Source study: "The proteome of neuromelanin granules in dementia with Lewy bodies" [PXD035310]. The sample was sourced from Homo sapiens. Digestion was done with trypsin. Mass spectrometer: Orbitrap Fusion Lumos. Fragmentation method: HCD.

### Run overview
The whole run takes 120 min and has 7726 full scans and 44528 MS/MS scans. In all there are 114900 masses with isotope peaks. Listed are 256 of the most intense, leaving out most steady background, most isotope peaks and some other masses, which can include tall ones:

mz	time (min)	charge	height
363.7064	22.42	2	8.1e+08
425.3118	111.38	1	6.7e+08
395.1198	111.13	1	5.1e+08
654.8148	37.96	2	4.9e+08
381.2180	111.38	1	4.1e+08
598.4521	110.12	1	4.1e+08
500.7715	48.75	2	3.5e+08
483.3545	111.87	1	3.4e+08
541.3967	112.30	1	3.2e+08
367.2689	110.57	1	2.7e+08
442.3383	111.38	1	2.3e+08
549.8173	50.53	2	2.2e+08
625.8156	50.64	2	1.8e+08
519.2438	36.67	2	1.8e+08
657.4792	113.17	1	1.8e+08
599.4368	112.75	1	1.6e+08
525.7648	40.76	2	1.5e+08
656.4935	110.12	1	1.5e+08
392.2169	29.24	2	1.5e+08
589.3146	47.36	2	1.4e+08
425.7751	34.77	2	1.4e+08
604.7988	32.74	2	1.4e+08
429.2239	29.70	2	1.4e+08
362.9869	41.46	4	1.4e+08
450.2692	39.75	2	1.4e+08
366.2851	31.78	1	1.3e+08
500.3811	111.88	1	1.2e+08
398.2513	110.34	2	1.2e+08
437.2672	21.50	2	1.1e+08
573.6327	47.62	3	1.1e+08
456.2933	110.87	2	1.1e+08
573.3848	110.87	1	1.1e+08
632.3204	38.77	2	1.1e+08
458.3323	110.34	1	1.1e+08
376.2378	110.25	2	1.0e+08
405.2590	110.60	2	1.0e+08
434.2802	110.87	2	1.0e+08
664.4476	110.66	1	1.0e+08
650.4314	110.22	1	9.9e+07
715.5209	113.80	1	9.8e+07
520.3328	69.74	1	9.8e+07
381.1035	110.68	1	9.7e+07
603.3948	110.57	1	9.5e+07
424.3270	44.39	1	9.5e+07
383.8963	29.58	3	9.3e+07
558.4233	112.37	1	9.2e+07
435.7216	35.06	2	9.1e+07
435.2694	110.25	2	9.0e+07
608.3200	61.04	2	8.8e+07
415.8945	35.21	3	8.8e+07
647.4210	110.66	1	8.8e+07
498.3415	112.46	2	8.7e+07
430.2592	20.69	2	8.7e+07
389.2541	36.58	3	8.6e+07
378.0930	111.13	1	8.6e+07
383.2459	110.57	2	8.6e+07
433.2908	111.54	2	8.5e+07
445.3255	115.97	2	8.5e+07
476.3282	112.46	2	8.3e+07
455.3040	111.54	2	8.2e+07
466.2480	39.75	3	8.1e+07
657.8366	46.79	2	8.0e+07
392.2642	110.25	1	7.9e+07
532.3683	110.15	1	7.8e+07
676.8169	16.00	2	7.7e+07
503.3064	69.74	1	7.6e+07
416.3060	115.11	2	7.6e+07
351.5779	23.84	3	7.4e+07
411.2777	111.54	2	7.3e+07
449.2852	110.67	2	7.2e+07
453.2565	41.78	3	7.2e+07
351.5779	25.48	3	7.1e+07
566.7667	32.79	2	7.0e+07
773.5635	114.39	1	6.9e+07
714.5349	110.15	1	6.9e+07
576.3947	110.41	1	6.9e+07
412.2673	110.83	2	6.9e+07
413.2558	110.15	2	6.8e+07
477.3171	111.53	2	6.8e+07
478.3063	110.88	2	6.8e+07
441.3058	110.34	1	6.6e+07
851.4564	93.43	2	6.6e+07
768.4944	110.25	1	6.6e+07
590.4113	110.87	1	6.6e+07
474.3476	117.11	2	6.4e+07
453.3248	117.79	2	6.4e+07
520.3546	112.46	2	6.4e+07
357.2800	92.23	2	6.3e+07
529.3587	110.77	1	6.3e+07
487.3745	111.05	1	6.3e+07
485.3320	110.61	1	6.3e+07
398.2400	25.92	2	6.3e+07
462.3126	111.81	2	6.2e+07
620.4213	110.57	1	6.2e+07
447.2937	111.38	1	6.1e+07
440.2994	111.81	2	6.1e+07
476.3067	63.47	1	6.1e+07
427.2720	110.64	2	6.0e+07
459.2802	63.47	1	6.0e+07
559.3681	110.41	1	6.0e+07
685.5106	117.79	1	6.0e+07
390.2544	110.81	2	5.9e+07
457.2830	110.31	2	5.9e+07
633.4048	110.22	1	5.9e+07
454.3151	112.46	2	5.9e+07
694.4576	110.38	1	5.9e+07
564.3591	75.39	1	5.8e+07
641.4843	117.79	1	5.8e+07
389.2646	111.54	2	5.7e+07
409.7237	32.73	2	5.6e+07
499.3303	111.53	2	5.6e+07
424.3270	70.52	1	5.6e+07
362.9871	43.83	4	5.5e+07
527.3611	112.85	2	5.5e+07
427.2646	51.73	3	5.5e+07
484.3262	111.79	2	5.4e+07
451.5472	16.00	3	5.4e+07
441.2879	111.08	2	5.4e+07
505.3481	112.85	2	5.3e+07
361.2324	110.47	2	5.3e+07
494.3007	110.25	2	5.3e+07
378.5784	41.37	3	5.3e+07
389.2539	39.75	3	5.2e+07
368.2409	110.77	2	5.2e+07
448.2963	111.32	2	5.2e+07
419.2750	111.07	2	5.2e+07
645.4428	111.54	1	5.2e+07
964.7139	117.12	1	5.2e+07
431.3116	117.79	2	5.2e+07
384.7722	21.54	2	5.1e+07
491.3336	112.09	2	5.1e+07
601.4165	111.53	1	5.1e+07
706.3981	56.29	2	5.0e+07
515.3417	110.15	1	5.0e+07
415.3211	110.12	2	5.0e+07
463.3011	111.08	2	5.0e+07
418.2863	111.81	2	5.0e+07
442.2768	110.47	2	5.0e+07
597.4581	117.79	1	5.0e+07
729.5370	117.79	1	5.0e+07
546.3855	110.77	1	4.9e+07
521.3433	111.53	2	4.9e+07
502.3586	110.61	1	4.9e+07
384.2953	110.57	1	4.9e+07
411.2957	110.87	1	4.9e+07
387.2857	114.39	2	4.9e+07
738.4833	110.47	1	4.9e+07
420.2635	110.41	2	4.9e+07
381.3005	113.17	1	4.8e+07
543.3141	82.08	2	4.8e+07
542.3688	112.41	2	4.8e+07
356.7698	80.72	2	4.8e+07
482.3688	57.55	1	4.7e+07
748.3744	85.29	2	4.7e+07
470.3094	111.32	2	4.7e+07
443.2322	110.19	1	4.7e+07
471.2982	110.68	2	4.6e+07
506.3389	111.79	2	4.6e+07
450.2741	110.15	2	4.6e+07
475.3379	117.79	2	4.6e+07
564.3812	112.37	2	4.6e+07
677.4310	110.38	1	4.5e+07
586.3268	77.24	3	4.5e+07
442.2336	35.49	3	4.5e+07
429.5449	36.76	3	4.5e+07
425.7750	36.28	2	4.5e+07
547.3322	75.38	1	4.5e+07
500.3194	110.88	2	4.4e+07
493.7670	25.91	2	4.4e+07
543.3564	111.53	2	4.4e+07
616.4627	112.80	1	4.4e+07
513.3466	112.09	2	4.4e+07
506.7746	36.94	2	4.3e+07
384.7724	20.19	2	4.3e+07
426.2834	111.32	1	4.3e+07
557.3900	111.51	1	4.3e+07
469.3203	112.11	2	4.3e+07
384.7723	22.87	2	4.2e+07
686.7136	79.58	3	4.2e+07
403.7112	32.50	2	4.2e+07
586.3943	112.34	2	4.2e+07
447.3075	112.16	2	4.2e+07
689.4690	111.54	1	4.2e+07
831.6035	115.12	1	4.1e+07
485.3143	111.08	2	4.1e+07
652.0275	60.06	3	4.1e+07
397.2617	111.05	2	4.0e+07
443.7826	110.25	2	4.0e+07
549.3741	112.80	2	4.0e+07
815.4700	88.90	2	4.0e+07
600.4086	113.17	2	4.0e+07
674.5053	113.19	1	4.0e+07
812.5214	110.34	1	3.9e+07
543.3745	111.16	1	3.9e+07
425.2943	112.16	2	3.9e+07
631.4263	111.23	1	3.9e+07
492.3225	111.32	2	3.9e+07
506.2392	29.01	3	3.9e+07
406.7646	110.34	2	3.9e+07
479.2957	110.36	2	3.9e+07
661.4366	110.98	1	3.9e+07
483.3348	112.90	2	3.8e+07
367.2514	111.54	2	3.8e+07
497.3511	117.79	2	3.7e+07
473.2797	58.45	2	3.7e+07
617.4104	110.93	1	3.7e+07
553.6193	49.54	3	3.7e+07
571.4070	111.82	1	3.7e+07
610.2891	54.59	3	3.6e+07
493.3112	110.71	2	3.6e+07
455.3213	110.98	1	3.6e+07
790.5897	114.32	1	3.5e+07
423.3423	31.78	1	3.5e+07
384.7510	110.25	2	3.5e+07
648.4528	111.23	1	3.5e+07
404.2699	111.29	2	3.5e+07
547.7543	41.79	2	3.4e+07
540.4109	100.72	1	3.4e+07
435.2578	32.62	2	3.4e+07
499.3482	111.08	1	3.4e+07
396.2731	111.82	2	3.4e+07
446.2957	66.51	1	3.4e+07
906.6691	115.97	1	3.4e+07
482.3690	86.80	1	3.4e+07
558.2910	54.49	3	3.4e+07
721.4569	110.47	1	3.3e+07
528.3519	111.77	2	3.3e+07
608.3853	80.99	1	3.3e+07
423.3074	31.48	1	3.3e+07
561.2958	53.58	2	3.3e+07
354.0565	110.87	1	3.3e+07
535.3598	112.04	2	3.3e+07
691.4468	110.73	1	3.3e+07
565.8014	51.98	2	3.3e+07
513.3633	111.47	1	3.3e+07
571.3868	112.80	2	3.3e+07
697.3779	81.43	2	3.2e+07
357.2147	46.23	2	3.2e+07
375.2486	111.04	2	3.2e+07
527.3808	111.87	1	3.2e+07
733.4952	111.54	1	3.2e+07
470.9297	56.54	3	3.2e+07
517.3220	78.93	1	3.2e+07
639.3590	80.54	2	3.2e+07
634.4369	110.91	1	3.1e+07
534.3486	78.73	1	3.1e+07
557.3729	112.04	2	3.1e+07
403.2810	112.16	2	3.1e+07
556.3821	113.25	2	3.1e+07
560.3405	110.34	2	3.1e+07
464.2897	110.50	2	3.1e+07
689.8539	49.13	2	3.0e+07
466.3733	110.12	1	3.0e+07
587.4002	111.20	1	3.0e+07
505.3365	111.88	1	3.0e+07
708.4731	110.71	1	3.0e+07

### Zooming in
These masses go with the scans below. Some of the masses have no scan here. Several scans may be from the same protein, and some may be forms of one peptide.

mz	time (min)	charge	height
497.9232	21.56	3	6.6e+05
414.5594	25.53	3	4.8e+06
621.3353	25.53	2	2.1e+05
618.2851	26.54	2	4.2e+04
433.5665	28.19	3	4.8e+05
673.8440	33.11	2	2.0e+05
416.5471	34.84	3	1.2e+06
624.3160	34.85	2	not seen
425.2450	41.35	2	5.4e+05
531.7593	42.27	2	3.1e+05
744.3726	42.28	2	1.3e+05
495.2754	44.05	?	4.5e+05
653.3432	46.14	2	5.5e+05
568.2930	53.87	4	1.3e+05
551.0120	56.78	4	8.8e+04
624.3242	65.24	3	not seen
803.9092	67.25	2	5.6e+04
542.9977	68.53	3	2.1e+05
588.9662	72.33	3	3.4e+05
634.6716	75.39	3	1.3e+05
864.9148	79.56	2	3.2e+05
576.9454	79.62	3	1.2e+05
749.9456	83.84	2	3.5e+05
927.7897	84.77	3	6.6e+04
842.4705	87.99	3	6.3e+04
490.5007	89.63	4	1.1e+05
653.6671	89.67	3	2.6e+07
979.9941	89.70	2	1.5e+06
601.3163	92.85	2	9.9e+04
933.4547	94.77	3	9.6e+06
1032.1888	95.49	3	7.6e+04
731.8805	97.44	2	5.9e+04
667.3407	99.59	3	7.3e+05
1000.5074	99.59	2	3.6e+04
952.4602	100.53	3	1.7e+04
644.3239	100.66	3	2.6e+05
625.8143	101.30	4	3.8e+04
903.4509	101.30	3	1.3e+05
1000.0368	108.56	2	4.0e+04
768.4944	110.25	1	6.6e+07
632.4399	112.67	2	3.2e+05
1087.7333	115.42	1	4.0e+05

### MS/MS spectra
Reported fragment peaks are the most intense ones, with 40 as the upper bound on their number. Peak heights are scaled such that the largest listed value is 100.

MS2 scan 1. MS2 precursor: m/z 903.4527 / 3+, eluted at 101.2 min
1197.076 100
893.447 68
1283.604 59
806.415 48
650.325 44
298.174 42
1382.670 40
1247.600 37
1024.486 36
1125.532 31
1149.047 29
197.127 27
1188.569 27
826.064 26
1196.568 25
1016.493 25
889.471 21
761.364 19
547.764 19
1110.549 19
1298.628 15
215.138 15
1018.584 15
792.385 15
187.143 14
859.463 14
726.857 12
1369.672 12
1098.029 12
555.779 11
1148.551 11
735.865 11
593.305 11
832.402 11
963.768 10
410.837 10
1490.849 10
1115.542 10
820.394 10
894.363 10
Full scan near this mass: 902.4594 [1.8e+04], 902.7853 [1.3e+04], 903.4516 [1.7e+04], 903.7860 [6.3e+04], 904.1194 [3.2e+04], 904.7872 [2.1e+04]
Best match: LTTPTYGDLNHLVSATMSGVTTC[+57.0215]LR (prob. 99%)
Protein: Tubulin beta-4A chain (TUBB4A, P04350) (or a close relative)
What each peak is: [(1197.076, "y22++"), (893.447, "y8"), (1283.604, "y12"), (806.415, "y7"), (650.325, "y5"), (298.174, "b3-H2O"), (1382.670, "y13"), (1247.600, "y23++"), (1024.486, "y9"), (1125.532, "y10"), (1149.047, "y21++ M+1"), (197.127, "b2-H2O"), (1188.569, "y22-NH3++"), (1196.568, "y11"), (1016.493, "y19++"), (215.138, "b2"), (187.143, "a2"), (1098.029, "y20++"), (1148.551, "y21++")]

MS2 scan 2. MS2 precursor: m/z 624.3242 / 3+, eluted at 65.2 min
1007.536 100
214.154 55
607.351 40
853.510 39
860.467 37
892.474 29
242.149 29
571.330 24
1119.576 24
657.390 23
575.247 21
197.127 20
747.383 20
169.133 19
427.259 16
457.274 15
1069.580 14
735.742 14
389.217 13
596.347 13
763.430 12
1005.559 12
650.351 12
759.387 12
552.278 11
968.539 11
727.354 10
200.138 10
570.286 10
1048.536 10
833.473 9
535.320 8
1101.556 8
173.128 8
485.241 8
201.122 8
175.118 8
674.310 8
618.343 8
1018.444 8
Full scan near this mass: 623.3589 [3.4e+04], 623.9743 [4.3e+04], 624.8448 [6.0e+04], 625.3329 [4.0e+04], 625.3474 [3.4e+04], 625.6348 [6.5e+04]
Best match: M[+15.9949]LDAQVQTDPVSIGPVGK (prob. 90%)
Protein: Breast carcinoma-amplified sequence 1 (BCAS1, O75363)
What each peak is: [(853.510, "y9"), (657.390, "y7"), (575.247, "b5"), (197.127, "b2-CH4SO"), (427.259, "y9++"), (457.274, "y5"), (1069.580, "y11"), (968.539, "y10"), (674.310, "b6"), (1018.444, "b9")]

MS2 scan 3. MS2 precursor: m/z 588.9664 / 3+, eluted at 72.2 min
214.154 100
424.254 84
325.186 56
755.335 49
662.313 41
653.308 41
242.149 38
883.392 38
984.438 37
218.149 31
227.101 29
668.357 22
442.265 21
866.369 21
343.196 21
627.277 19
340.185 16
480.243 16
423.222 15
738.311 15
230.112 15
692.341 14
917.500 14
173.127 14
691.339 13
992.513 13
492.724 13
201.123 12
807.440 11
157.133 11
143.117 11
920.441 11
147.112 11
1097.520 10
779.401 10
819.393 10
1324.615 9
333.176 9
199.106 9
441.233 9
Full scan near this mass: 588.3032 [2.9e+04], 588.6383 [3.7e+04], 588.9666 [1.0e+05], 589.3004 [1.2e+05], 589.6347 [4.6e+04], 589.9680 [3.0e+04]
Best match: [+57.0215]-ALTVPELTQQM[+15.9949]FDAK (prob. 75%)
Protein: Tubulin beta-4A chain (TUBB4A, P04350) (or a close relative), if the peptide is right
What each peak is: [(214.154, "a2"), (424.254, "b4-H2O"), (325.186, "b3-H2O"), (755.335, "y6"), (662.313, "y11++"), (653.308, "y11-H2O++"), (242.149, "b2"), (883.392, "y7"), (984.438, "y8"), (218.149, "y2"), (227.101, "PE internal"), (668.357, "b6"), (442.265, "b4"), (866.369, "y7-NH3"), (343.196, "b3"), (627.277, "y5"), (340.185, "PEL internal"), (480.243, "y4"), (738.311, "y6-NH3"), (230.112, "TQ internal"), (691.339, "y6-CH4SO"), (492.724, "y8++"), (201.123, "y2-NH3"), (920.441, "y8-CH4SO"), (147.112, "y1"), (1097.520, "y9"), (819.393, "y7-CH4SO"), (333.176, "y3"), (199.106, "PE-CO internal"), (441.233, "PELT internal")]

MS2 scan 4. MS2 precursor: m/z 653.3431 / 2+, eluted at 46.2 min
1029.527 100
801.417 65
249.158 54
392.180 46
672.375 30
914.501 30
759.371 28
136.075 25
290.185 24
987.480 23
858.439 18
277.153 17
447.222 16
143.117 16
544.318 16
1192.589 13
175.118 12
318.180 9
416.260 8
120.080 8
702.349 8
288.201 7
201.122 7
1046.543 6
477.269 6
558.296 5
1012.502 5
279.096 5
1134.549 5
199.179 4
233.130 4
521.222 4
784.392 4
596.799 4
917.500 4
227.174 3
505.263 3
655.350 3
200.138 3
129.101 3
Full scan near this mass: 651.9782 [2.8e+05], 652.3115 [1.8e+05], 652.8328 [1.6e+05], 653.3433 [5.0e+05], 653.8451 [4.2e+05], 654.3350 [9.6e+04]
Best match: LYDIEQQQIR (prob. 99%)
Protein: Lambda-crystallin homolog (CRYL1, Q9Y2S2)
What each peak is: [(1029.527, "y8"), (801.417, "y6"), (249.158, "a2"), (392.180, "b3"), (672.375, "y5"), (914.501, "y7"), (136.075, "Imm-Y"), (277.153, "b2"), (544.318, "y4"), (1192.589, "y9"), (175.118, "y1"), (416.260, "y3"), (288.201, "y2"), (477.269, "a4"), (1012.502, "y8-NH3"), (279.096, "YD internal"), (521.222, "YDIE internal"), (784.392, "y6-NH3"), (596.799, "y9++"), (505.263, "b4"), (655.350, "y5-NH3")]

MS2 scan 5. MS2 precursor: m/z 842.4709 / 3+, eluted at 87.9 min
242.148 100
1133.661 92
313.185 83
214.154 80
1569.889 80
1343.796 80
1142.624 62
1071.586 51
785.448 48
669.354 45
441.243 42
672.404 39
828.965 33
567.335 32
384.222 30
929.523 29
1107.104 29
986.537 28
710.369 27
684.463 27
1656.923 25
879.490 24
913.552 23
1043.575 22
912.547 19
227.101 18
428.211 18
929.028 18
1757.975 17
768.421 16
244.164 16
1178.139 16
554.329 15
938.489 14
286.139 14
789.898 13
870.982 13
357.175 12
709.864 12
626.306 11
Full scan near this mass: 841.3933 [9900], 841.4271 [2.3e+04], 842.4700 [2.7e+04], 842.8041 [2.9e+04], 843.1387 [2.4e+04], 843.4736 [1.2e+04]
Best match: [+57.0215]-IAAAGLDVTSPEPLPTNHPLLTLK (prob. 90%)
Protein: Glyoxylate reductase/hydroxypyruvate reductase (GRHPR, Q9UBQ7)
What each peak is: [(242.148, "b2"), (1133.661, "y10"), (313.185, "b3"), (214.154, "a2"), (1569.889, "y14"), (1343.796, "y12"), (1142.624, "y22++"), (1071.586, "y20++"), (785.448, "y14++"), (669.354, "b7"), (441.243, "b5"), (672.404, "y12++"), (828.965, "y15++"), (567.335, "y10++"), (384.222, "b4"), (929.523, "y17++ M+1"), (1107.104, "y21++"), (986.537, "y18++"), (684.463, "y6"), (1656.923, "y15"), (879.490, "y16++"), (227.101, "PE internal"), (929.028, "y17++"), (1757.975, "y16"), (768.421, "b8"), (1178.139, "y23++"), (554.329, "b6"), (938.489, "b10-H2O"), (286.139, "GLD internal"), (870.982, "y16-NH3++"), (357.175, "AGLD internal")]

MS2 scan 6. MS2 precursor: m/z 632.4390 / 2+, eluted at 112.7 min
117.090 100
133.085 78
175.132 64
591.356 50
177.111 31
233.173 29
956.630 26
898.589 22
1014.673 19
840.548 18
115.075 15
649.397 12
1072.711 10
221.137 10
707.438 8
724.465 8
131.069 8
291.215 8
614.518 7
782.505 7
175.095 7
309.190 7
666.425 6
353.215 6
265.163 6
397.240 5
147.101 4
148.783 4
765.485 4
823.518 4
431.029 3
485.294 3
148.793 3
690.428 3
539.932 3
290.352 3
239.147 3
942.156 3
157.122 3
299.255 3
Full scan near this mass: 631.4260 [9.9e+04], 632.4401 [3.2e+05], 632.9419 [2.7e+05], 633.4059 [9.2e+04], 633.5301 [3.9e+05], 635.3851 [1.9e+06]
Best match: no reliable match

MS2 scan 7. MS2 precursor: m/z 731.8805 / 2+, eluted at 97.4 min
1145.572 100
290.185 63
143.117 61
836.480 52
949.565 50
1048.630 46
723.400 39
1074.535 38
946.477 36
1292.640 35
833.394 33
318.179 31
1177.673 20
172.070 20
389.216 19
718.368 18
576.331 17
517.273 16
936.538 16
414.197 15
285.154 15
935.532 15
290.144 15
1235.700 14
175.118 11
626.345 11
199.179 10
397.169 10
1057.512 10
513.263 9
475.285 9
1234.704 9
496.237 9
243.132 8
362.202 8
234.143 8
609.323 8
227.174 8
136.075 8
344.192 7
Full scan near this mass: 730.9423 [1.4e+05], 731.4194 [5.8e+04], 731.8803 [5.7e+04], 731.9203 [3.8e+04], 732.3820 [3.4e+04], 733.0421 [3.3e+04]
Best match: [+57.0215]-IFAQLDSIIDDR (prob. 85%)
Protein: Lambda-crystallin homolog (CRYL1, Q9Y2S2)
What each peak is: [(1145.572, "y10"), (290.185, "a2"), (143.117, "a1"), (1074.535, "y9"), (946.477, "y8"), (1292.640, "y11"), (833.394, "y7"), (318.179, "b2"), (389.216, "b3"), (718.368, "y6"), (517.273, "b4"), (290.144, "y2"), (175.118, "y1"), (199.179, "II-CO internal"), (1057.512, "y9-NH3"), (227.174, "II internal")]

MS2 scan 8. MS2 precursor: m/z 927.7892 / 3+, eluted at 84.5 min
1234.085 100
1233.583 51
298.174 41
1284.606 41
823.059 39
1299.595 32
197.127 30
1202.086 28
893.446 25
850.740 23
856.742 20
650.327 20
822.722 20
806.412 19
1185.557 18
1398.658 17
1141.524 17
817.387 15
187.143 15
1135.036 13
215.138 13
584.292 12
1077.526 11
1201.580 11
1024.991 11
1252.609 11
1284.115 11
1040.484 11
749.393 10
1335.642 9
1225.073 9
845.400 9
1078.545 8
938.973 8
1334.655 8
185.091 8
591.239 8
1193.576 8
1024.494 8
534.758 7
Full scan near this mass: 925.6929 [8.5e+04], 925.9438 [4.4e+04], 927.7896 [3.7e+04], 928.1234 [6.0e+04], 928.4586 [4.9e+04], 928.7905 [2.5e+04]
Compared with scan 1, the neutral mass is about 73.01 Da heavier. The peaks in common include scan 1's b2, y5, y7 and y8. Shifted by that mass, divided by the ion's charge: scan 1's y22++ to 1233.583, y23++ to 1284.115.
Best match: LTTPTYGDLNH[+57.0215]LVSATM[+15.9949]SGVTTC[+57.0215]LR (prob. 50%); alternatively LTTPTYGD[+57.0215]LNHLVSATM[+15.9949]SGVTTC[+57.0215]LR (prob. 15%)
The site of the modification is ambiguous.
Protein: Tubulin beta-4A chain (TUBB4A, P04350) (or a close relative), if the peptide is right
What each peak is, assuming the first: [(1234.085, "y22++ M+1"), (1233.583, "y22++"), (298.174, "b3-H2O"), (823.059, "y22+++ M+1"), (1299.595, "y12"), (197.127, "b2-H2O"), (1202.086, "y22-CH4SO++ M+1"), (893.446, "y8"), (650.327, "y5"), (822.722, "y22+++"), (806.412, "y7"), (1398.658, "y13"), (1141.524, "y10"), (187.143, "a2"), (215.138, "b2"), (1077.526, "y10-CH4SO"), (1201.580, "y22-CH4SO++"), (1024.991, "y18++ M+1"), (1284.115, "y23++"), (1040.484, "y9"), (749.393, "y6"), (1225.073, "y22-NH3++"), (1024.494, "y18++")]

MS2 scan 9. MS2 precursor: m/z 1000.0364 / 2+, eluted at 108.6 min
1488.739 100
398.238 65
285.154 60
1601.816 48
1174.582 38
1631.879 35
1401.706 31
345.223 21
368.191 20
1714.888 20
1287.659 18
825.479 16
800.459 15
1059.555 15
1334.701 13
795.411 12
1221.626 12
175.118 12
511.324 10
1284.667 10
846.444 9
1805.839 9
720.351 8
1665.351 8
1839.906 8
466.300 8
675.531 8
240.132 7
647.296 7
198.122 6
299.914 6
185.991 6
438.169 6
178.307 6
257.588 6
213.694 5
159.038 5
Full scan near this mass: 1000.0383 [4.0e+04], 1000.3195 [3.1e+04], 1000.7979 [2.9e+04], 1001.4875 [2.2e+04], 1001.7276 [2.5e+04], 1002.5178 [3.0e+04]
Best match: [+57.0215]-LNIISNLDC[+57.0215]VNEVIGIR (prob. 65%)
Protein: Serine/threonine-protein phosphatase 2A 65 kDa regulatory subunit A alpha isoform (PPP2R1A, P30153) (or a close relative), if the peptide is right
What each peak is: [(1488.739, "y13"), (398.238, "b3"), (285.154, "b2"), (1601.816, "y14"), (1174.582, "y10"), (1401.706, "y12"), (345.223, "y3"), (1287.659, "y11"), (825.479, "b7"), (800.459, "y7"), (1059.555, "y9"), (175.118, "y1"), (511.324, "b4")]

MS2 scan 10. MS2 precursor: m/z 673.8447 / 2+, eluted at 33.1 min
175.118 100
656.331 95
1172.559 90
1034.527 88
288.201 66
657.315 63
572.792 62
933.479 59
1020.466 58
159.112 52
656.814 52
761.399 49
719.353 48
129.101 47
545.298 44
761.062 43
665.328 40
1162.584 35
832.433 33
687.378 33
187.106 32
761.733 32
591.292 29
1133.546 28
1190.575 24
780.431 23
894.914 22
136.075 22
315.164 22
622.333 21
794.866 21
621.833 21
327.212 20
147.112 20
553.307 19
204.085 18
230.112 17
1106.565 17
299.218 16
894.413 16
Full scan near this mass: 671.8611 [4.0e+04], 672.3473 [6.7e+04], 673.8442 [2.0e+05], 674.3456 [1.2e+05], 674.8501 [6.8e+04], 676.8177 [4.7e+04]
Best match: [+57.0215]-RLPENLYNDR (prob. 65%)
Protein: Cytochrome b-c1 complex subunit 7 (UQCRB, P14927), if the peptide is right
What each peak is: [(175.118, "y1"), (1172.559, "b9"), (1020.466, "y8"), (665.328, "parent-NH3++"), (1133.546, "y9"), (780.431, "b6"), (136.075, "Imm-Y"), (327.212, "b2"), (553.307, "b4"), (299.218, "a2")]

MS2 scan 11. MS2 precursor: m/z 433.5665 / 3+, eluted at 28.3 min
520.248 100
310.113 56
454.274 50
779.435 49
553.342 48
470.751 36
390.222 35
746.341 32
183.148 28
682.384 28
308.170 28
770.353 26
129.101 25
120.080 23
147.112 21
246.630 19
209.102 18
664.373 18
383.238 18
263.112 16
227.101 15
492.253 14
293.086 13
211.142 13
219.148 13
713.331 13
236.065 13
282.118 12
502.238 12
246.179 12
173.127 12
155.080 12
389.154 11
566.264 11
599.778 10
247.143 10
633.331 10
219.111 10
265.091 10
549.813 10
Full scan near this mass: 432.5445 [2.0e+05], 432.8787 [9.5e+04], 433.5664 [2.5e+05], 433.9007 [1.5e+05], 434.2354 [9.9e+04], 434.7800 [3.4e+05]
Best match: [+57.0215]-DHPLPEVAHVK (prob. 55%); alternatively DH[+57.0215]PLPEVAHVK (prob. 15%)
The site of the modification is ambiguous.
Protein: Cytochrome c oxidase subunit 4 isoform 1, mitochondrial (COX4I1, P13073), if the peptide is right
What each peak is, assuming the first: [(520.248, "b4"), (310.113, "b2"), (454.274, "y4"), (779.435, "y7"), (553.342, "y5"), (390.222, "y7++"), (746.341, "b6"), (183.148, "PL-CO internal"), (682.384, "y6"), (308.170, "VAH internal"), (129.101, "y1-H2O"), (147.112, "y1"), (209.102, "AH internal"), (664.373, "y6-H2O"), (383.238, "y3"), (227.101, "PE internal"), (492.253, "a4"), (211.142, "PL internal"), (282.118, "a2"), (502.238, "b4-H2O"), (246.179, "y2"), (389.154, "b3-H2O"), (633.331, "PEVAHV internal")]

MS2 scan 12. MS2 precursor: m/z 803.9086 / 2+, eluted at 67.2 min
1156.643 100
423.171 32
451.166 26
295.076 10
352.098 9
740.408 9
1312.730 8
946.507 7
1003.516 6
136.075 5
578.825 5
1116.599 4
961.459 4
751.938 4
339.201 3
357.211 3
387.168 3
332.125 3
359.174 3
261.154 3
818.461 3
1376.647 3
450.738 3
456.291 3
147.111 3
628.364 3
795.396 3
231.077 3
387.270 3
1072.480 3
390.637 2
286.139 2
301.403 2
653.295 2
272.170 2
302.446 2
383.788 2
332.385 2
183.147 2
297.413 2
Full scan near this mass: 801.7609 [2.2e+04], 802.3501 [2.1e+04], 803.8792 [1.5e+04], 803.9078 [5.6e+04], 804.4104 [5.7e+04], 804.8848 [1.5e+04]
Best match: M[+15.9949]M[+15.9949]GVPLQC[+57.0215]SALLVR (prob. 90%)
Protein: Glutamate decarboxylase 2 (GAD2, Q05329)
What each peak is: [(1156.643, "y10"), (423.171, "a4"), (451.166, "b4"), (295.076, "b2"), (352.098, "b3"), (1312.730, "y12"), (946.507, "y8"), (578.825, "y10++"), (339.201, "PLQ internal"), (387.168, "b4-CH4SO"), (628.364, "y11++"), (795.396, "parent-NH3++"), (231.077, "b2-CH4SO"), (387.270, "y3")]

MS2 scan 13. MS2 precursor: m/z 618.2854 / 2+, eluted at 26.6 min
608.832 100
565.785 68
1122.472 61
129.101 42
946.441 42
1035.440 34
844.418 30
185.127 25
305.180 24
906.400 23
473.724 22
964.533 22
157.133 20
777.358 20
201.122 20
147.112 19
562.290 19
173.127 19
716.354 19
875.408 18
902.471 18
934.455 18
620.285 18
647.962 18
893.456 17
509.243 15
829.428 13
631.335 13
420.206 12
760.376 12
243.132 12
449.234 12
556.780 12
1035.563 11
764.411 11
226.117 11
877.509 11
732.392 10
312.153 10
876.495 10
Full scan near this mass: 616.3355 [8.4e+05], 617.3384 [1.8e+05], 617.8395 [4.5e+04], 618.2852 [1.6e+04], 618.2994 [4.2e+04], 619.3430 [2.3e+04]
Best match: ISEEDELD[+57.0215]TK (prob. 30%)
Protein: Astrocytic phosphoprotein PEA-15 (PEA15, Q15121), if the peptide is right
What each peak is: [(1122.472, "y9"), (129.101, "y1-H2O"), (1035.440, "y8"), (906.400, "y7"), (777.358, "y6"), (201.122, "b2"), (147.112, "y1"), (173.127, "a2"), (420.206, "y3"), (312.153, "b3-H2O")]

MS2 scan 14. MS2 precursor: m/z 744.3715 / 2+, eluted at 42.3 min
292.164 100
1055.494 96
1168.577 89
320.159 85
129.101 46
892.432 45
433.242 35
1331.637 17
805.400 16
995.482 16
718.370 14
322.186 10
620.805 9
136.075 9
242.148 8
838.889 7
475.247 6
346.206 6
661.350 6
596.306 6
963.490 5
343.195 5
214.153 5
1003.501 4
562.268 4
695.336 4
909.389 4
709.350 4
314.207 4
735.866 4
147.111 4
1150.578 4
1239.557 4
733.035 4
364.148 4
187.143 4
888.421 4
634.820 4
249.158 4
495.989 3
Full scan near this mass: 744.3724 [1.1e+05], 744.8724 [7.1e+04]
Best match: [+57.0215]-VYIYSSGSVEAQK (prob. 85%)
Protein: Enolase-phosphatase E1 (ENOPH1, Q9UHY7)
What each peak is: [(292.164, "a2"), (1055.494, "y10"), (1168.577, "y11"), (320.159, "b2"), (129.101, "a1"), (892.432, "y9"), (433.242, "b3"), (1331.637, "y12"), (805.400, "y8"), (995.482, "b9-H2O"), (718.370, "y7"), (136.075, "Imm-Y"), (475.247, "y4"), (346.206, "y3"), (661.350, "y6"), (596.306, "b4"), (147.111, "y1")]

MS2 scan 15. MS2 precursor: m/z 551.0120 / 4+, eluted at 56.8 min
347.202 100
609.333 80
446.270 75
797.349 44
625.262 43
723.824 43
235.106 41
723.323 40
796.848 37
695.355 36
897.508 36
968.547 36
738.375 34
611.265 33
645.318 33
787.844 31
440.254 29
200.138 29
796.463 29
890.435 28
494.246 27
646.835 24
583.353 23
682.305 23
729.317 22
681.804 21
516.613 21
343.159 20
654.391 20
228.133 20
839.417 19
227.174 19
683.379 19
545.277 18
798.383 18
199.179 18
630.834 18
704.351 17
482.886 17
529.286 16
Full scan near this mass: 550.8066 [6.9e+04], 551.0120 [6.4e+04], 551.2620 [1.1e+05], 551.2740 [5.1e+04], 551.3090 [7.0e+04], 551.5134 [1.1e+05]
Best match: [+57.0215]-VADPDHDHTGFLTEYVATR (prob. 60%)
Protein: Mitogen-activated protein kinase 1 (MAPK1, P28482), if the peptide is right
What each peak is: [(347.202, "y3"), (609.333, "y5"), (446.270, "y4"), (797.349, "b14++ M+1"), (625.262, "b11++"), (723.824, "b13-H2O++ M+1"), (723.323, "b13-H2O++"), (796.848, "b14++"), (738.375, "y6"), (787.844, "b14-H2O++"), (200.138, "a2"), (682.305, "b12++ M+1"), (681.804, "b12++"), (343.159, "b3"), (228.133, "b2"), (839.417, "y7")]

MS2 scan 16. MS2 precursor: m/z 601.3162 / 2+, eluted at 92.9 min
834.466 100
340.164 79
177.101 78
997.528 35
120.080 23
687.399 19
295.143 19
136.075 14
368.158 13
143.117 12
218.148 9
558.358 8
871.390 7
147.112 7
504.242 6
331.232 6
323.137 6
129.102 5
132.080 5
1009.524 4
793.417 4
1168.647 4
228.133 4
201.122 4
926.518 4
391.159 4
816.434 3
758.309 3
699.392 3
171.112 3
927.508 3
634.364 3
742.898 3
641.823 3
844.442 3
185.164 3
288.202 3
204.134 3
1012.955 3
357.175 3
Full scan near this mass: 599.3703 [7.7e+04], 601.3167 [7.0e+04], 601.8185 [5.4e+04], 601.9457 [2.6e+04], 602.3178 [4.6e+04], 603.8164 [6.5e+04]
Best match: [+57.0215]-FYFENLLAK (prob. 85%)
Protein: Calcium/calmodulin-dependent protein kinase type II subunit beta (CAMK2B, Q13554)
What each peak is: [(834.466, "y7"), (340.164, "a2"), (177.101, "a1"), (997.528, "y8"), (120.080, "Imm-F"), (687.399, "y6"), (136.075, "Imm-Y"), (368.158, "b2"), (218.148, "y2"), (558.358, "y5"), (871.390, "b6"), (147.112, "y1"), (504.242, "FENL internal"), (331.232, "y3"), (129.102, "y1-H2O"), (228.133, "NL internal"), (201.122, "y2-NH3"), (391.159, "FEN internal"), (758.309, "b5"), (357.175, "ENL internal")]

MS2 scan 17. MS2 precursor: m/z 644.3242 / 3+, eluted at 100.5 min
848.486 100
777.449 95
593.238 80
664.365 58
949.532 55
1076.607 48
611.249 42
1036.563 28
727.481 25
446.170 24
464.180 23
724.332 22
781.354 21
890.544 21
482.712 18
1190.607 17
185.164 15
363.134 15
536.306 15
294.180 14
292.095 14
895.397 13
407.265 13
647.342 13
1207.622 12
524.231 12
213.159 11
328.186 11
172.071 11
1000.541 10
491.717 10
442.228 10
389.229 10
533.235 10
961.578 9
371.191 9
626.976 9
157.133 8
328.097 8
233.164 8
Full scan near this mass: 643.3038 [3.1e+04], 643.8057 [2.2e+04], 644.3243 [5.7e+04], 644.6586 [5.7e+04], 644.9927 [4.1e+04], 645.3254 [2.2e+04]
Best match: [+57.0215]-M[+15.9949]SATFIGNSTAIQELFK (prob. 70%)
Protein: Tubulin beta-4B chain (TUBB4B, P68371) (or a close relative), if the peptide is right
What each peak is: [(848.486, "y7"), (777.449, "y6"), (593.238, "b5-H2O"), (664.365, "y5"), (949.532, "y8"), (611.249, "b5"), (1036.563, "y9"), (446.170, "b4-H2O"), (464.180, "b4"), (724.332, "b6"), (781.354, "b7"), (1190.607, "y11-NH3"), (363.134, "b3"), (536.306, "y4"), (294.180, "y2"), (292.095, "b2"), (895.397, "b8"), (407.265, "y3"), (647.342, "y5-NH3"), (1207.622, "y11"), (172.071, "GN internal"), (442.228, "AIQE internal"), (389.229, "y6++"), (371.191, "IQE internal")]

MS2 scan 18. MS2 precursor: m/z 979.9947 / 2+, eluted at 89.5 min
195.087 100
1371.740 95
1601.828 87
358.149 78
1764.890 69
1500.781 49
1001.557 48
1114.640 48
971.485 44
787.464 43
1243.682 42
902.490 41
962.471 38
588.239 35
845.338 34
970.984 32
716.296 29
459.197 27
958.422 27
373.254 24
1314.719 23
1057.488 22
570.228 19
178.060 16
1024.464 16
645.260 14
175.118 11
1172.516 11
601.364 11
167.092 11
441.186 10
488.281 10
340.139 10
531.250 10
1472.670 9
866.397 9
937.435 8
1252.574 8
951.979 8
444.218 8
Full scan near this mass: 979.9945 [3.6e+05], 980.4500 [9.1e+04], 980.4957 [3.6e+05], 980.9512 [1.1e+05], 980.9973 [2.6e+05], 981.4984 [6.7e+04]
Best match: GHYTEGAELVDSVLDVVR (prob. 99%)
Protein: Tubulin beta-4B chain (TUBB4B, P68371) (or a close relative)
What each peak is: [(195.087, "b2"), (1371.740, "y13"), (1601.828, "y15"), (358.149, "b3"), (1764.890, "y16"), (1500.781, "y14"), (1001.557, "y9"), (1114.640, "y10"), (971.485, "parent-NH3++"), (787.464, "y7"), (1243.682, "y11"), (902.490, "y8"), (588.239, "b5"), (845.338, "b8"), (970.984, "parent-H2O++"), (716.296, "b7"), (459.197, "b4"), (958.422, "b9"), (373.254, "y3"), (1314.719, "y12"), (1057.488, "b10"), (570.228, "b5-H2O"), (645.260, "b6"), (175.118, "y1"), (1172.516, "b11"), (601.364, "y5"), (167.092, "a2"), (441.186, "b4-H2O"), (488.281, "y4"), (340.139, "b3-H2O")]

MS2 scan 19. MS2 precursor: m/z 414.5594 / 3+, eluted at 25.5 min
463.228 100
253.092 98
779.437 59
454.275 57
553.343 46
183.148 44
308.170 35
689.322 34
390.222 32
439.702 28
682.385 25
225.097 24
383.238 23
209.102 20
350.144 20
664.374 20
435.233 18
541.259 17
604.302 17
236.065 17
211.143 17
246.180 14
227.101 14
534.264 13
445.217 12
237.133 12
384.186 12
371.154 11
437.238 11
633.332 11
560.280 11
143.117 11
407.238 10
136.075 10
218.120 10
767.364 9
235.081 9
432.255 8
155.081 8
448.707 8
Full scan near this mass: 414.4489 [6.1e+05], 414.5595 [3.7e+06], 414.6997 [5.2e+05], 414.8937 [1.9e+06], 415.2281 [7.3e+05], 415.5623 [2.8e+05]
Best match: DHPLPEVAHVK (prob. 99%)
Protein: Cytochrome c oxidase subunit 4 isoform 1, mitochondrial (COX4I1, P13073)
What each peak is: [(463.228, "b4"), (253.092, "b2"), (779.437, "y7"), (454.275, "y4"), (553.343, "y5"), (183.148, "PL-CO internal"), (308.170, "VAH internal"), (689.322, "b6"), (390.222, "y7++"), (682.385, "y6"), (225.097, "a2"), (383.238, "y3"), (209.102, "AH internal"), (350.144, "b3"), (664.374, "y6-H2O"), (435.233, "a4"), (211.143, "PL internal"), (246.180, "y2"), (227.101, "PE internal"), (534.264, "PEVAH internal"), (445.217, "b4-H2O"), (237.133, "HV internal"), (437.238, "PLPE internal"), (633.332, "PEVAHV internal"), (560.280, "b5"), (407.238, "VAHV internal"), (235.081, "b2-H2O")]

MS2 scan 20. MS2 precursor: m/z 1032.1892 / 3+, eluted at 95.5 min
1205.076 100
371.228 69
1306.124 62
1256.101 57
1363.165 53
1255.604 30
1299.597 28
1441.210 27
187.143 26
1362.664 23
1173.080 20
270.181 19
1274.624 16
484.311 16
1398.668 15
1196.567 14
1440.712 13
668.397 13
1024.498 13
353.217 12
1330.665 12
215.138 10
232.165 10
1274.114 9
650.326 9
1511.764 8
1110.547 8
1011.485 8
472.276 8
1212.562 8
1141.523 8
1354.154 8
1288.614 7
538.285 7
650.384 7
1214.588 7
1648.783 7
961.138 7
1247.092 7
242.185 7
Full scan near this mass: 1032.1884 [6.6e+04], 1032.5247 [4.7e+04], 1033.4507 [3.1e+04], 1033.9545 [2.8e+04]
Best match: TLK[+27.9949]LTTPTYGDLNHLVSATM[+15.9949]SGVTTC[+57.0215]LR (prob. 40%)
Protein: Tubulin beta-4A chain (TUBB4A, P04350) (or a close relative), if the peptide is right
What each peak is: [(1205.076, "y22++"), (371.228, "b3"), (1306.124, "y24++"), (1256.101, "y23++ M+1"), (1363.165, "y25++ M+1"), (1255.604, "y23++"), (1299.597, "y12"), (1441.210, "y26++ M+1"), (187.143, "a2"), (1362.664, "y25++"), (1173.080, "y22-CH4SO++"), (270.181, "LK[+27.9949] internal"), (484.311, "b4"), (1398.668, "y13"), (1196.567, "y22-NH3++"), (1440.712, "y26++"), (668.397, "b6-H2O"), (1024.498, "y19++"), (353.217, "b3-H2O"), (1330.665, "y25-CH4SO++"), (215.138, "b2"), (650.326, "y5"), (472.276, "K[+27.9949]LTT internal"), (1212.562, "y11"), (1141.523, "y10"), (1354.154, "y25-NH3++"), (1247.092, "y23-NH3++"), (242.185, "LK[+27.9949]-CO internal")]

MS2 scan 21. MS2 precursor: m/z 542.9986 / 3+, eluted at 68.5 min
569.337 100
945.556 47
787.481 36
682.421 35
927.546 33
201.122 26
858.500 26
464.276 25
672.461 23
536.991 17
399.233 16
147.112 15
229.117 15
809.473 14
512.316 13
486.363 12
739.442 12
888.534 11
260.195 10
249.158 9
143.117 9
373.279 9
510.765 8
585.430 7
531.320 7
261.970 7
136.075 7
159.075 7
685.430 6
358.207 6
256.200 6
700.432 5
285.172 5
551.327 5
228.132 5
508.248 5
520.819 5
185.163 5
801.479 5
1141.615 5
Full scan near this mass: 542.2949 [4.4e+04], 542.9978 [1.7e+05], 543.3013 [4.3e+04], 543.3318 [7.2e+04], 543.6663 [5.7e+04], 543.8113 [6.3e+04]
Best match: KGAAALGIGTDSVILIK (prob. 99%)
Protein: Glutamate decarboxylase 2 (GAD2, Q05329)
What each peak is: [(569.337, "b7"), (945.556, "y9"), (787.481, "y7"), (682.421, "b8"), (927.546, "y9-H2O"), (464.276, "y9-H2O++"), (672.461, "y6"), (536.991, "parent-H2O+++"), (399.233, "b5"), (147.112, "y1"), (512.316, "b6"), (486.363, "y4"), (739.442, "b9"), (888.534, "y8"), (260.195, "y2"), (373.279, "y3"), (585.430, "y5"), (159.075, "GT internal"), (285.172, "b7++"), (551.327, "b7-H2O"), (228.132, "GIG internal"), (520.819, "y10-H2O++"), (1141.615, "b13")]

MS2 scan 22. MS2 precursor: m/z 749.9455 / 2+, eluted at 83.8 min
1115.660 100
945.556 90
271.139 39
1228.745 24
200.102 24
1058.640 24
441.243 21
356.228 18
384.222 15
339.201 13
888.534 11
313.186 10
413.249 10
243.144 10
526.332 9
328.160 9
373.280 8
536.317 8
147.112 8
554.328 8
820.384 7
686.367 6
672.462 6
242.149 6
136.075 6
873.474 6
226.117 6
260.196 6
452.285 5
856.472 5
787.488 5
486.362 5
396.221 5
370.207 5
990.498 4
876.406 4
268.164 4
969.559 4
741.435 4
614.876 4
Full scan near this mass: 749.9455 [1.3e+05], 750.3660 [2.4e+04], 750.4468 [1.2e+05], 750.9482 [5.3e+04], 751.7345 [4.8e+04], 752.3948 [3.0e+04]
Relative to scan 21, this peptide measures about 128.10 Da lighter. Recurring here: that scan's y1, y2, y3, y4, y6, y7, y8 and y9. Shifted by that mass: scan 21's b5 to 271.139 (b4 here), b6 to 384.222 (b5 here), b7 to 441.243 (b6 here), b8 to 554.328 (b7 here).
Best match: GAAALGIGTDSVILIK (prob. 99%)
Protein: Glutamate decarboxylase 2 (GAD2, Q05329)
What each peak is: [(1115.660, "y11"), (945.556, "y9"), (271.139, "b4"), (1228.745, "y12"), (200.102, "b3"), (1058.640, "y10"), (441.243, "b6"), (356.228, "a5"), (384.222, "b5"), (888.534, "y8"), (313.186, "AALG internal"), (413.249, "a6"), (243.144, "a4"), (526.332, "a7"), (373.280, "y3"), (536.317, "b7-H2O"), (147.112, "y1"), (554.328, "b7"), (672.462, "y6"), (242.149, "ALG internal"), (260.196, "y2"), (787.488, "y7"), (486.362, "y4"), (741.435, "parent-NH3++"), (614.876, "y12++")]

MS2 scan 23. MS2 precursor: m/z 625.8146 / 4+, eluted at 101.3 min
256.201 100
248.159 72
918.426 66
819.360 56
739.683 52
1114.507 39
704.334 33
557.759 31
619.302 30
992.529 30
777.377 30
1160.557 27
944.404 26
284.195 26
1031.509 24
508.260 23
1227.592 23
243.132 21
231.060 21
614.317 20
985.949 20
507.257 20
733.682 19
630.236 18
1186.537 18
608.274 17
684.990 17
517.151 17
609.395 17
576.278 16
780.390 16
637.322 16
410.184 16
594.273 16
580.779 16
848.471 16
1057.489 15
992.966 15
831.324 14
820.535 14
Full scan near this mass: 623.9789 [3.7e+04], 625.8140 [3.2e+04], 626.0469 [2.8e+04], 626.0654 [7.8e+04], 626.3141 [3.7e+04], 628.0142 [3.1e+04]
Best match: [+57.0215]-LLFGHSTEGDILELVDGHFDTK (prob. 35%)
Protein: Enolase-phosphatase E1 (ENOPH1, Q9UHY7), if the peptide is right
What each peak is: [(256.201, "a2"), (248.159, "y2"), (918.426, "y8"), (819.360, "y7"), (739.683, "y20+++"), (1114.507, "b10"), (704.334, "y6"), (557.759, "b10++"), (777.377, "y21+++"), (1160.557, "y10"), (284.195, "b2"), (1031.509, "y9"), (1227.592, "b11"), (243.132, "LE internal"), (507.257, "y9-H2O++"), (637.322, "y11++"), (410.184, "y7++"), (580.779, "y10++")]

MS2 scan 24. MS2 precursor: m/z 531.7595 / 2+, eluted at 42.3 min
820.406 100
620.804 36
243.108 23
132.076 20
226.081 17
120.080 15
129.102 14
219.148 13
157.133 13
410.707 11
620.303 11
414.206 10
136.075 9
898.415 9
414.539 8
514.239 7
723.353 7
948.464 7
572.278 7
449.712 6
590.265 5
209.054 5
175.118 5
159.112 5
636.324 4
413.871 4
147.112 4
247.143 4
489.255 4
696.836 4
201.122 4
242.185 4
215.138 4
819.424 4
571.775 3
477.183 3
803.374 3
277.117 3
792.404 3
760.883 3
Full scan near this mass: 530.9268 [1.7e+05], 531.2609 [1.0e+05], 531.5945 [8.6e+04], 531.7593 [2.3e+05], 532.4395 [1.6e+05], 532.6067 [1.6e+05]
Best match: NQPSFQWR (prob. 99%)
Protein: Dual specificity calcium/calmodulin-dependent 3',5'-cyclic nucleotide phosphodiesterase 1B (PDE1B, Q01064)
What each peak is: [(820.406, "y6"), (243.108, "b2"), (226.081, "b2-NH3"), (120.080, "Imm-F"), (410.707, "y6++"), (723.353, "y5"), (948.464, "y7"), (175.118, "y1"), (636.324, "y4"), (489.255, "y3"), (803.374, "y6-NH3")]

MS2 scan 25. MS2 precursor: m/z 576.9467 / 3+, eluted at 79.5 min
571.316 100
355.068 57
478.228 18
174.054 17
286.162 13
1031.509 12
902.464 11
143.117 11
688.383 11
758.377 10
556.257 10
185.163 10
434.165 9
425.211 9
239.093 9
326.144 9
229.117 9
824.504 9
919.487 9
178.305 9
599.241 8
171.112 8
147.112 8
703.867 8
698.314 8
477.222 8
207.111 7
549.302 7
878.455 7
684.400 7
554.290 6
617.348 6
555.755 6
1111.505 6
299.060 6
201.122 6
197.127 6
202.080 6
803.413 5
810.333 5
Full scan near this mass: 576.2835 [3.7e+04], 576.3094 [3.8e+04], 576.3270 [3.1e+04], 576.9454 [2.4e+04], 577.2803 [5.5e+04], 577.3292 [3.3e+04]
Best match: NSSYFVEW[+31.9898]IPNNVK (prob. 90%)
Protein: Tubulin beta-4A chain (TUBB4A, P04350) (or a close relative)
What each peak is: [(571.316, "y5"), (286.162, "y5++"), (1031.509, "y8"), (902.464, "y7"), (434.165, "b4-H2O"), (425.211, "PNNV internal"), (326.144, "PNN internal"), (599.241, "b5"), (147.112, "y1"), (698.314, "b6"), (684.400, "y6"), (554.290, "y5-NH3"), (202.080, "b2")]

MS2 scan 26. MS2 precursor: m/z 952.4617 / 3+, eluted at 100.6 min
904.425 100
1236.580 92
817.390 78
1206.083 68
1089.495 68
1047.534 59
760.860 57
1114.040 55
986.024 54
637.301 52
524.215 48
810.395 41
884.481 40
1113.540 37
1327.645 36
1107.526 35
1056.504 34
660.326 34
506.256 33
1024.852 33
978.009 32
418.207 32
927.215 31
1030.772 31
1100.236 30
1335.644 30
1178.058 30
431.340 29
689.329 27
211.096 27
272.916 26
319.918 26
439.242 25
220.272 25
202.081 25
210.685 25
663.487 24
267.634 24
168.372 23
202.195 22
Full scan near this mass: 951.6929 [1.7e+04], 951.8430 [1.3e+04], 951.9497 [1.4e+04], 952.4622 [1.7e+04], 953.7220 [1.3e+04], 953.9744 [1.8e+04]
Best match: [+57.0215]-SGPFGQIFRPDNFVFGQSGAGNNWAK (prob. 30%)
Protein: Tubulin beta-4A chain (TUBB4A, P04350) (or a close relative), if the peptide is right
What each peak is: [(904.425, "y9"), (1236.580, "y12"), (817.390, "y8"), (1089.495, "y11"), (1047.534, "b9"), (760.860, "b13++"), (810.395, "b14++"), (1327.645, "y24++"), (1056.504, "y19++"), (1335.644, "y13"), (689.329, "y6"), (202.081, "b2")]

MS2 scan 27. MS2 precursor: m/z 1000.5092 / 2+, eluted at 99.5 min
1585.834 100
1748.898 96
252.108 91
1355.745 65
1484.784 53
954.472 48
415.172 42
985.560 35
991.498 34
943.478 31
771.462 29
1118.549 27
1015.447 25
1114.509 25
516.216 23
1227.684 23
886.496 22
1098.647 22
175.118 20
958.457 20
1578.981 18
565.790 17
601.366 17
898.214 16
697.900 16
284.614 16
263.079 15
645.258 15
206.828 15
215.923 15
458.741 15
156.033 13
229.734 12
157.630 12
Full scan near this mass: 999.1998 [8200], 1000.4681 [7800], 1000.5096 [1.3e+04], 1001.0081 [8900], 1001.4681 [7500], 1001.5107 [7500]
Best match: [+57.0215]-GHYTEGAELVDAVLDVVR (prob. 85%)
Protein: Tubulin beta-4A chain (TUBB4A, P04350) (or a close relative)
What each peak is: [(1585.834, "y15"), (1748.898, "y16"), (252.108, "b2"), (1355.745, "y13"), (1484.784, "y14"), (415.172, "b3"), (985.560, "y9"), (991.498, "parent-H2O++"), (943.478, "y17++"), (771.462, "y7"), (1015.447, "b9"), (1114.509, "b10"), (516.216, "b4"), (1227.684, "y11"), (886.496, "y8"), (1098.647, "y10"), (175.118, "y1"), (601.366, "y5"), (645.258, "b5")]

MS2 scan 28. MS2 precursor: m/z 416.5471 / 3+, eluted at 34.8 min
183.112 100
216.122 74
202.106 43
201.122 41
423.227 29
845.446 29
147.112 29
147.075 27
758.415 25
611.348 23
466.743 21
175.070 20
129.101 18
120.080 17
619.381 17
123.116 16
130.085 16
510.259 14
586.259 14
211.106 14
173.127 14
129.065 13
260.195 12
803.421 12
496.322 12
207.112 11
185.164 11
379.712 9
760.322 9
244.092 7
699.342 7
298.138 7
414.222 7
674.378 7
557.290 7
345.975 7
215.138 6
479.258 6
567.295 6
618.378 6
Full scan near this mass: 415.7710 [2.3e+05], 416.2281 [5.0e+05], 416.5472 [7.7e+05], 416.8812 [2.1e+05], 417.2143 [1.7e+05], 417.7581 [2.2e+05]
Best match: EVSSSFDHVIK (prob. 99%)
Protein: Mitochondrial carrier homolog 2 (MTCH2, Q9Y6C9)
What each peak is: [(201.122, "a2"), (423.227, "y7++"), (845.446, "y7"), (147.112, "y1"), (758.415, "y6"), (611.348, "y5"), (466.743, "y8++"), (129.101, "y1-H2O"), (120.080, "Imm-F"), (130.085, "y1-NH3"), (510.259, "y9++"), (211.106, "b2-H2O"), (260.195, "y2"), (496.322, "y4"), (379.712, "y6++"), (298.138, "b3-H2O"), (414.222, "y7-H2O++")]

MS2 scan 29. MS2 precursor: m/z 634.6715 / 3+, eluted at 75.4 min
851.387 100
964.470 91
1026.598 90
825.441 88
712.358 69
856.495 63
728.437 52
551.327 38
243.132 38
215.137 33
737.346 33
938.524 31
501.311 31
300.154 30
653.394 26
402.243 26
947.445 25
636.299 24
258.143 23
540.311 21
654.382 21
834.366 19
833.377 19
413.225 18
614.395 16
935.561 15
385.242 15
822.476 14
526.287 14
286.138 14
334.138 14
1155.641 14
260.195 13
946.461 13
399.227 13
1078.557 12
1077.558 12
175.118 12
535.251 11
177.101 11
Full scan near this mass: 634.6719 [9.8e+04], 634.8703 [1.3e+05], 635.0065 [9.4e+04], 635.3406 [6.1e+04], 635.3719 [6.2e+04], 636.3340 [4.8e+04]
Best match: [+57.0215]-DLKPSNLLLNTTC[+57.0215]DLK (prob. 45%); alternatively [+57.0215]-DLKPSNLLINTTC[+57.0215]DLK (prob. 20%)
These differ only by I and L, which have the same mass.
Protein: Mitogen-activated protein kinase 1 (MAPK1, P28482) (or a close relative), if the peptide is right
What each peak is, assuming the first: [(851.387, "y7"), (964.470, "y8"), (825.441, "b7"), (712.358, "b6"), (737.346, "y6"), (938.524, "b8"), (947.445, "y8-NH3"), (636.299, "y5"), (258.143, "a2"), (834.366, "y7-NH3"), (833.377, "y7-H2O"), (413.225, "b7++"), (286.138, "b2"), (260.195, "y2"), (946.461, "y8-H2O"), (1078.557, "y9 M+1"), (1077.558, "y9"), (535.251, "y4")]

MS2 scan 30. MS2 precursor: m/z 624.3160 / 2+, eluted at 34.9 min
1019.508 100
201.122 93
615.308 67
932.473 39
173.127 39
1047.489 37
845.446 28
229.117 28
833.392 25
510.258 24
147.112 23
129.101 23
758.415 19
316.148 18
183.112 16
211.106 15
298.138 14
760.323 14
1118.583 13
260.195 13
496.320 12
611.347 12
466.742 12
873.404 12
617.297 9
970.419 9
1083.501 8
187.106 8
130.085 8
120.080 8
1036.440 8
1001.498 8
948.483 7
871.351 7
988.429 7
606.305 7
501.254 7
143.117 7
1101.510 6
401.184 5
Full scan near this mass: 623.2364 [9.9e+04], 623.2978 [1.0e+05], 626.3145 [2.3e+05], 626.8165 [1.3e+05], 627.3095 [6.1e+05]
Same neutral mass as scan 28, at another charge and at about the same time. Recurring here: that scan's y1, y2, y4, y5, y6, y7, y8++ and y9++.
Best match: EVSSSFDHVIK (prob. 99%)
Protein: Mitochondrial carrier homolog 2 (MTCH2, Q9Y6C9)
What each peak is: [(1019.508, "y9"), (201.122, "a2"), (615.308, "parent-H2O++"), (932.473, "y8"), (845.446, "y7"), (229.117, "b2"), (510.258, "y9++"), (147.112, "y1"), (129.101, "y1-H2O"), (758.415, "y6"), (316.148, "b3"), (211.106, "b2-H2O"), (298.138, "b3-H2O"), (1118.583, "y10"), (260.195, "y2"), (496.320, "y4"), (611.347, "y5"), (466.742, "y8++"), (970.419, "b9-H2O"), (1083.501, "b10-H2O"), (187.106, "VS internal"), (130.085, "y1-NH3"), (120.080, "Imm-F"), (1001.498, "y9-H2O"), (871.351, "b8-H2O"), (988.429, "b9"), (501.254, "y9-H2O++"), (1101.510, "b10")]

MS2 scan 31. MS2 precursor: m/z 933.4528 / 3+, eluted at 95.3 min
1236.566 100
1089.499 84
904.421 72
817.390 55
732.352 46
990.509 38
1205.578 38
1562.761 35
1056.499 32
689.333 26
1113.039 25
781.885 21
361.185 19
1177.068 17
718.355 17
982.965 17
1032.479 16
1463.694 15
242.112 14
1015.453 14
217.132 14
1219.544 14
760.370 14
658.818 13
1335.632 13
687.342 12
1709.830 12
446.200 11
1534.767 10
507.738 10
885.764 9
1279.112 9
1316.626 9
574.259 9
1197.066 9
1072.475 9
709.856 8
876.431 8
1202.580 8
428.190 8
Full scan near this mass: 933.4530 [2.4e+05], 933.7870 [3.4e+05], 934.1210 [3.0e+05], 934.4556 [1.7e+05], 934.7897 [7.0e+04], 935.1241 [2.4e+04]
Best match: SGPFGQIFRPDNFVFGQSGAGNNWAK (prob. 99%)
Protein: Tubulin beta-4A chain (TUBB4A, P04350) (or a close relative)
What each peak is: [(1236.566, "y12"), (1089.499, "y11"), (904.421, "y9"), (817.390, "y8"), (732.352, "b13++"), (990.509, "b9"), (1205.578, "y22++"), (1562.761, "b14"), (1056.499, "y19++"), (689.333, "y6"), (1113.039, "y20++"), (781.885, "b14++"), (361.185, "NFV internal"), (1177.068, "y21++"), (982.965, "y18++"), (1032.479, "y10"), (1463.694, "b13"), (242.112, "b3"), (1015.453, "y10-NH3"), (1219.544, "y12-NH3"), (760.370, "y7"), (658.818, "b12++"), (1335.632, "y13"), (687.342, "b7"), (1709.830, "b15"), (446.200, "b5"), (1534.767, "a14"), (507.738, "y10-H2O++"), (1279.112, "y23++"), (1316.626, "b12"), (574.259, "b6"), (1197.066, "y22-NH3++"), (1072.475, "y11-NH3"), (1202.580, "b11"), (428.190, "b5-H2O")]

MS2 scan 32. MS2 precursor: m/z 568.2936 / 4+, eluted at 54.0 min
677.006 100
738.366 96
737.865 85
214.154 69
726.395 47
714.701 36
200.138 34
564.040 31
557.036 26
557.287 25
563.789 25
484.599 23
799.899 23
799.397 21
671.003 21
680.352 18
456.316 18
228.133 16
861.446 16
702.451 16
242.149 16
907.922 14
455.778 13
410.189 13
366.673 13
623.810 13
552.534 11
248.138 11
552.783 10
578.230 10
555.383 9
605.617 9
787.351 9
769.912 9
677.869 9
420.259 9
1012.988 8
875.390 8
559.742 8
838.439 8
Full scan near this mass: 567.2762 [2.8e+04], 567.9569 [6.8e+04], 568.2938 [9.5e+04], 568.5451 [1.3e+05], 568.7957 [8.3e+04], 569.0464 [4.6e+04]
Best match: [+57.0215]-AISHEHSPSDLEAHFVPLVK (prob. 50%); alternatively AISH[+57.0215]EHSPSDLEAHFVPLVK (prob. 15%)
The site of the modification is ambiguous.
Protein: Serine/threonine-protein phosphatase 2A 65 kDa regulatory subunit A alpha isoform (PPP2R1A, P30153), if the peptide is right
What each peak is, assuming the first: [(677.006, "y18+++"), (214.154, "a2"), (726.395, "y13++"), (714.701, "y19+++"), (564.040, "parent-NH3++++"), (563.789, "parent-H2O++++"), (484.599, "y13+++"), (456.316, "y4"), (702.451, "y6"), (242.149, "b2"), (907.922, "b16++"), (455.778, "y8++"), (410.189, "b7++"), (366.673, "b6++"), (555.383, "y5"), (605.617, "b16+++"), (769.912, "y14++"), (677.869, "y12++"), (420.259, "y7++"), (1012.988, "b18++"), (559.742, "b10++"), (838.439, "y15++")]

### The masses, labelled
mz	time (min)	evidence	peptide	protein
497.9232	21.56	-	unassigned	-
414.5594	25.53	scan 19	DHPLPEVAHVK	COX4I1
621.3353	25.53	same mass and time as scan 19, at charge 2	DHPLPEVAHVK	COX4I1
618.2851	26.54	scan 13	ISEEDELD[+57.0215]TK (only a guess)	PEA15, if the peptide is right
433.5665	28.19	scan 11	[+57.0215]-DHPLPEVAHVK (uncertain)	COX4I1, if the peptide is right
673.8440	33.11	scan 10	[+57.0215]-RLPENLYNDR (uncertain)	UQCRB, if the peptide is right
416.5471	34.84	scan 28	EVSSSFDHVIK	MTCH2
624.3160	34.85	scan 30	EVSSSFDHVIK	MTCH2
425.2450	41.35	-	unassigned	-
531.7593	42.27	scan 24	NQPSFQWR	PDE1B
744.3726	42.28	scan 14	[+57.0215]-VYIYSSGSVEAQK	ENOPH1
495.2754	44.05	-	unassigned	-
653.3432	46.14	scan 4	LYDIEQQQIR	CRYL1
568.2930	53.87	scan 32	[+57.0215]-AISHEHSPSDLEAHFVPLVK (only a guess)	PPP2R1A, if the peptide is right
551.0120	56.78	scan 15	[+57.0215]-VADPDHDHTGFLTEYVATR (uncertain)	MAPK1, if the peptide is right
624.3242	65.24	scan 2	M[+15.9949]LDAQVQTDPVSIGPVGK	BCAS1
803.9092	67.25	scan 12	M[+15.9949]M[+15.9949]GVPLQC[+57.0215]SALLVR	GAD2
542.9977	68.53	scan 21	KGAAALGIGTDSVILIK	GAD2
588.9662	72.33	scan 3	[+57.0215]-ALTVPELTQQM[+15.9949]FDAK (uncertain)	TUBB4A (or a close relative), if the peptide is right
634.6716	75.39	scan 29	[+57.0215]-DLKPSNLLLNTTC[+57.0215]DLK (only a guess)	MAPK1 (or a close relative), if the peptide is right
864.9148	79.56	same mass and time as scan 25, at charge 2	NSSYFVEW[+31.9898]IPNNVK	TUBB4A (or a close relative)
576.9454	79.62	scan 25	NSSYFVEW[+31.9898]IPNNVK	TUBB4A (or a close relative)
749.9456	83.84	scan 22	GAAALGIGTDSVILIK	GAD2
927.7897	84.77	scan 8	LTTPTYGDLNH[+57.0215]LVSATM[+15.9949]SGVTTC[+57.0215]LR (uncertain)	TUBB4A (or a close relative), if the peptide is right
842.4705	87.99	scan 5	[+57.0215]-IAAAGLDVTSPEPLPTNHPLLTLK	GRHPR
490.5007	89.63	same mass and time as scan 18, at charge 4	GHYTEGAELVDSVLDVVR	TUBB4B (or a close relative)
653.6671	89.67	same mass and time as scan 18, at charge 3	GHYTEGAELVDSVLDVVR	TUBB4B (or a close relative)
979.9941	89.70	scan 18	GHYTEGAELVDSVLDVVR	TUBB4B (or a close relative)
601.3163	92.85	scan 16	[+57.0215]-FYFENLLAK	CAMK2B
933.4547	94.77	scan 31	SGPFGQIFRPDNFVFGQSGAGNNWAK	TUBB4A (or a close relative)
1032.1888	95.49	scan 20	TLK[+27.9949]LTTPTYGDLNHLVSATM[+15.9949]SGVTTC[+57.0215]LR (only a guess)	TUBB4A (or a close relative), if the peptide is right
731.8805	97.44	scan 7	[+57.0215]-IFAQLDSIIDDR	CRYL1
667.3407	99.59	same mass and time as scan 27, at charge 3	[+57.0215]-GHYTEGAELVDAVLDVVR	TUBB4A (or a close relative)
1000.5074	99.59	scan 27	[+57.0215]-GHYTEGAELVDAVLDVVR	TUBB4A (or a close relative)
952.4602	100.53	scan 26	[+57.0215]-SGPFGQIFRPDNFVFGQSGAGNNWAK (only a guess)	TUBB4A (or a close relative), if the peptide is right
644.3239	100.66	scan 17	[+57.0215]-M[+15.9949]SATFIGNSTAIQELFK (uncertain)	TUBB4B (or a close relative), if the peptide is right
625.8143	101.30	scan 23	[+57.0215]-LLFGHSTEGDILELVDGHFDTK (only a guess)	ENOPH1, if the peptide is right
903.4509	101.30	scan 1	LTTPTYGDLNHLVSATMSGVTTC[+57.0215]LR	TUBB4A (or a close relative)
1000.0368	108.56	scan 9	[+57.0215]-LNIISNLDC[+57.0215]VNEVIGIR (uncertain)	PPP2R1A (or a close relative), if the peptide is right
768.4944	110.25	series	likely a PEG-type polymer or detergent, one of a series 44.026 Da apart in neutral mass	-
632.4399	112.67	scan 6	unassigned	-
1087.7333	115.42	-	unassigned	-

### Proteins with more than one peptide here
- Scans 1, 25, 27 and 31: 4 peptides of Tubulin beta-4A chain (TUBB4A, P04350). These scans cover residues 78-121, 217-241 and 337-350 of its 444 residues. Each could also come from a close relative. Scans 3, 8, 20 and 26 may belong here too.
- Scans 4 and 7: 2 peptides of Lambda-crystallin homolog (CRYL1, Q9Y2S2). These scans cover residues 34-43 and 105-116 of its 319 residues.
- Scans 12, 21 and 22: 3 peptides of Glutamate decarboxylase 2 (GAD2, Q05329). These scans cover residues 287-303 and 397-410 of its 585 residues.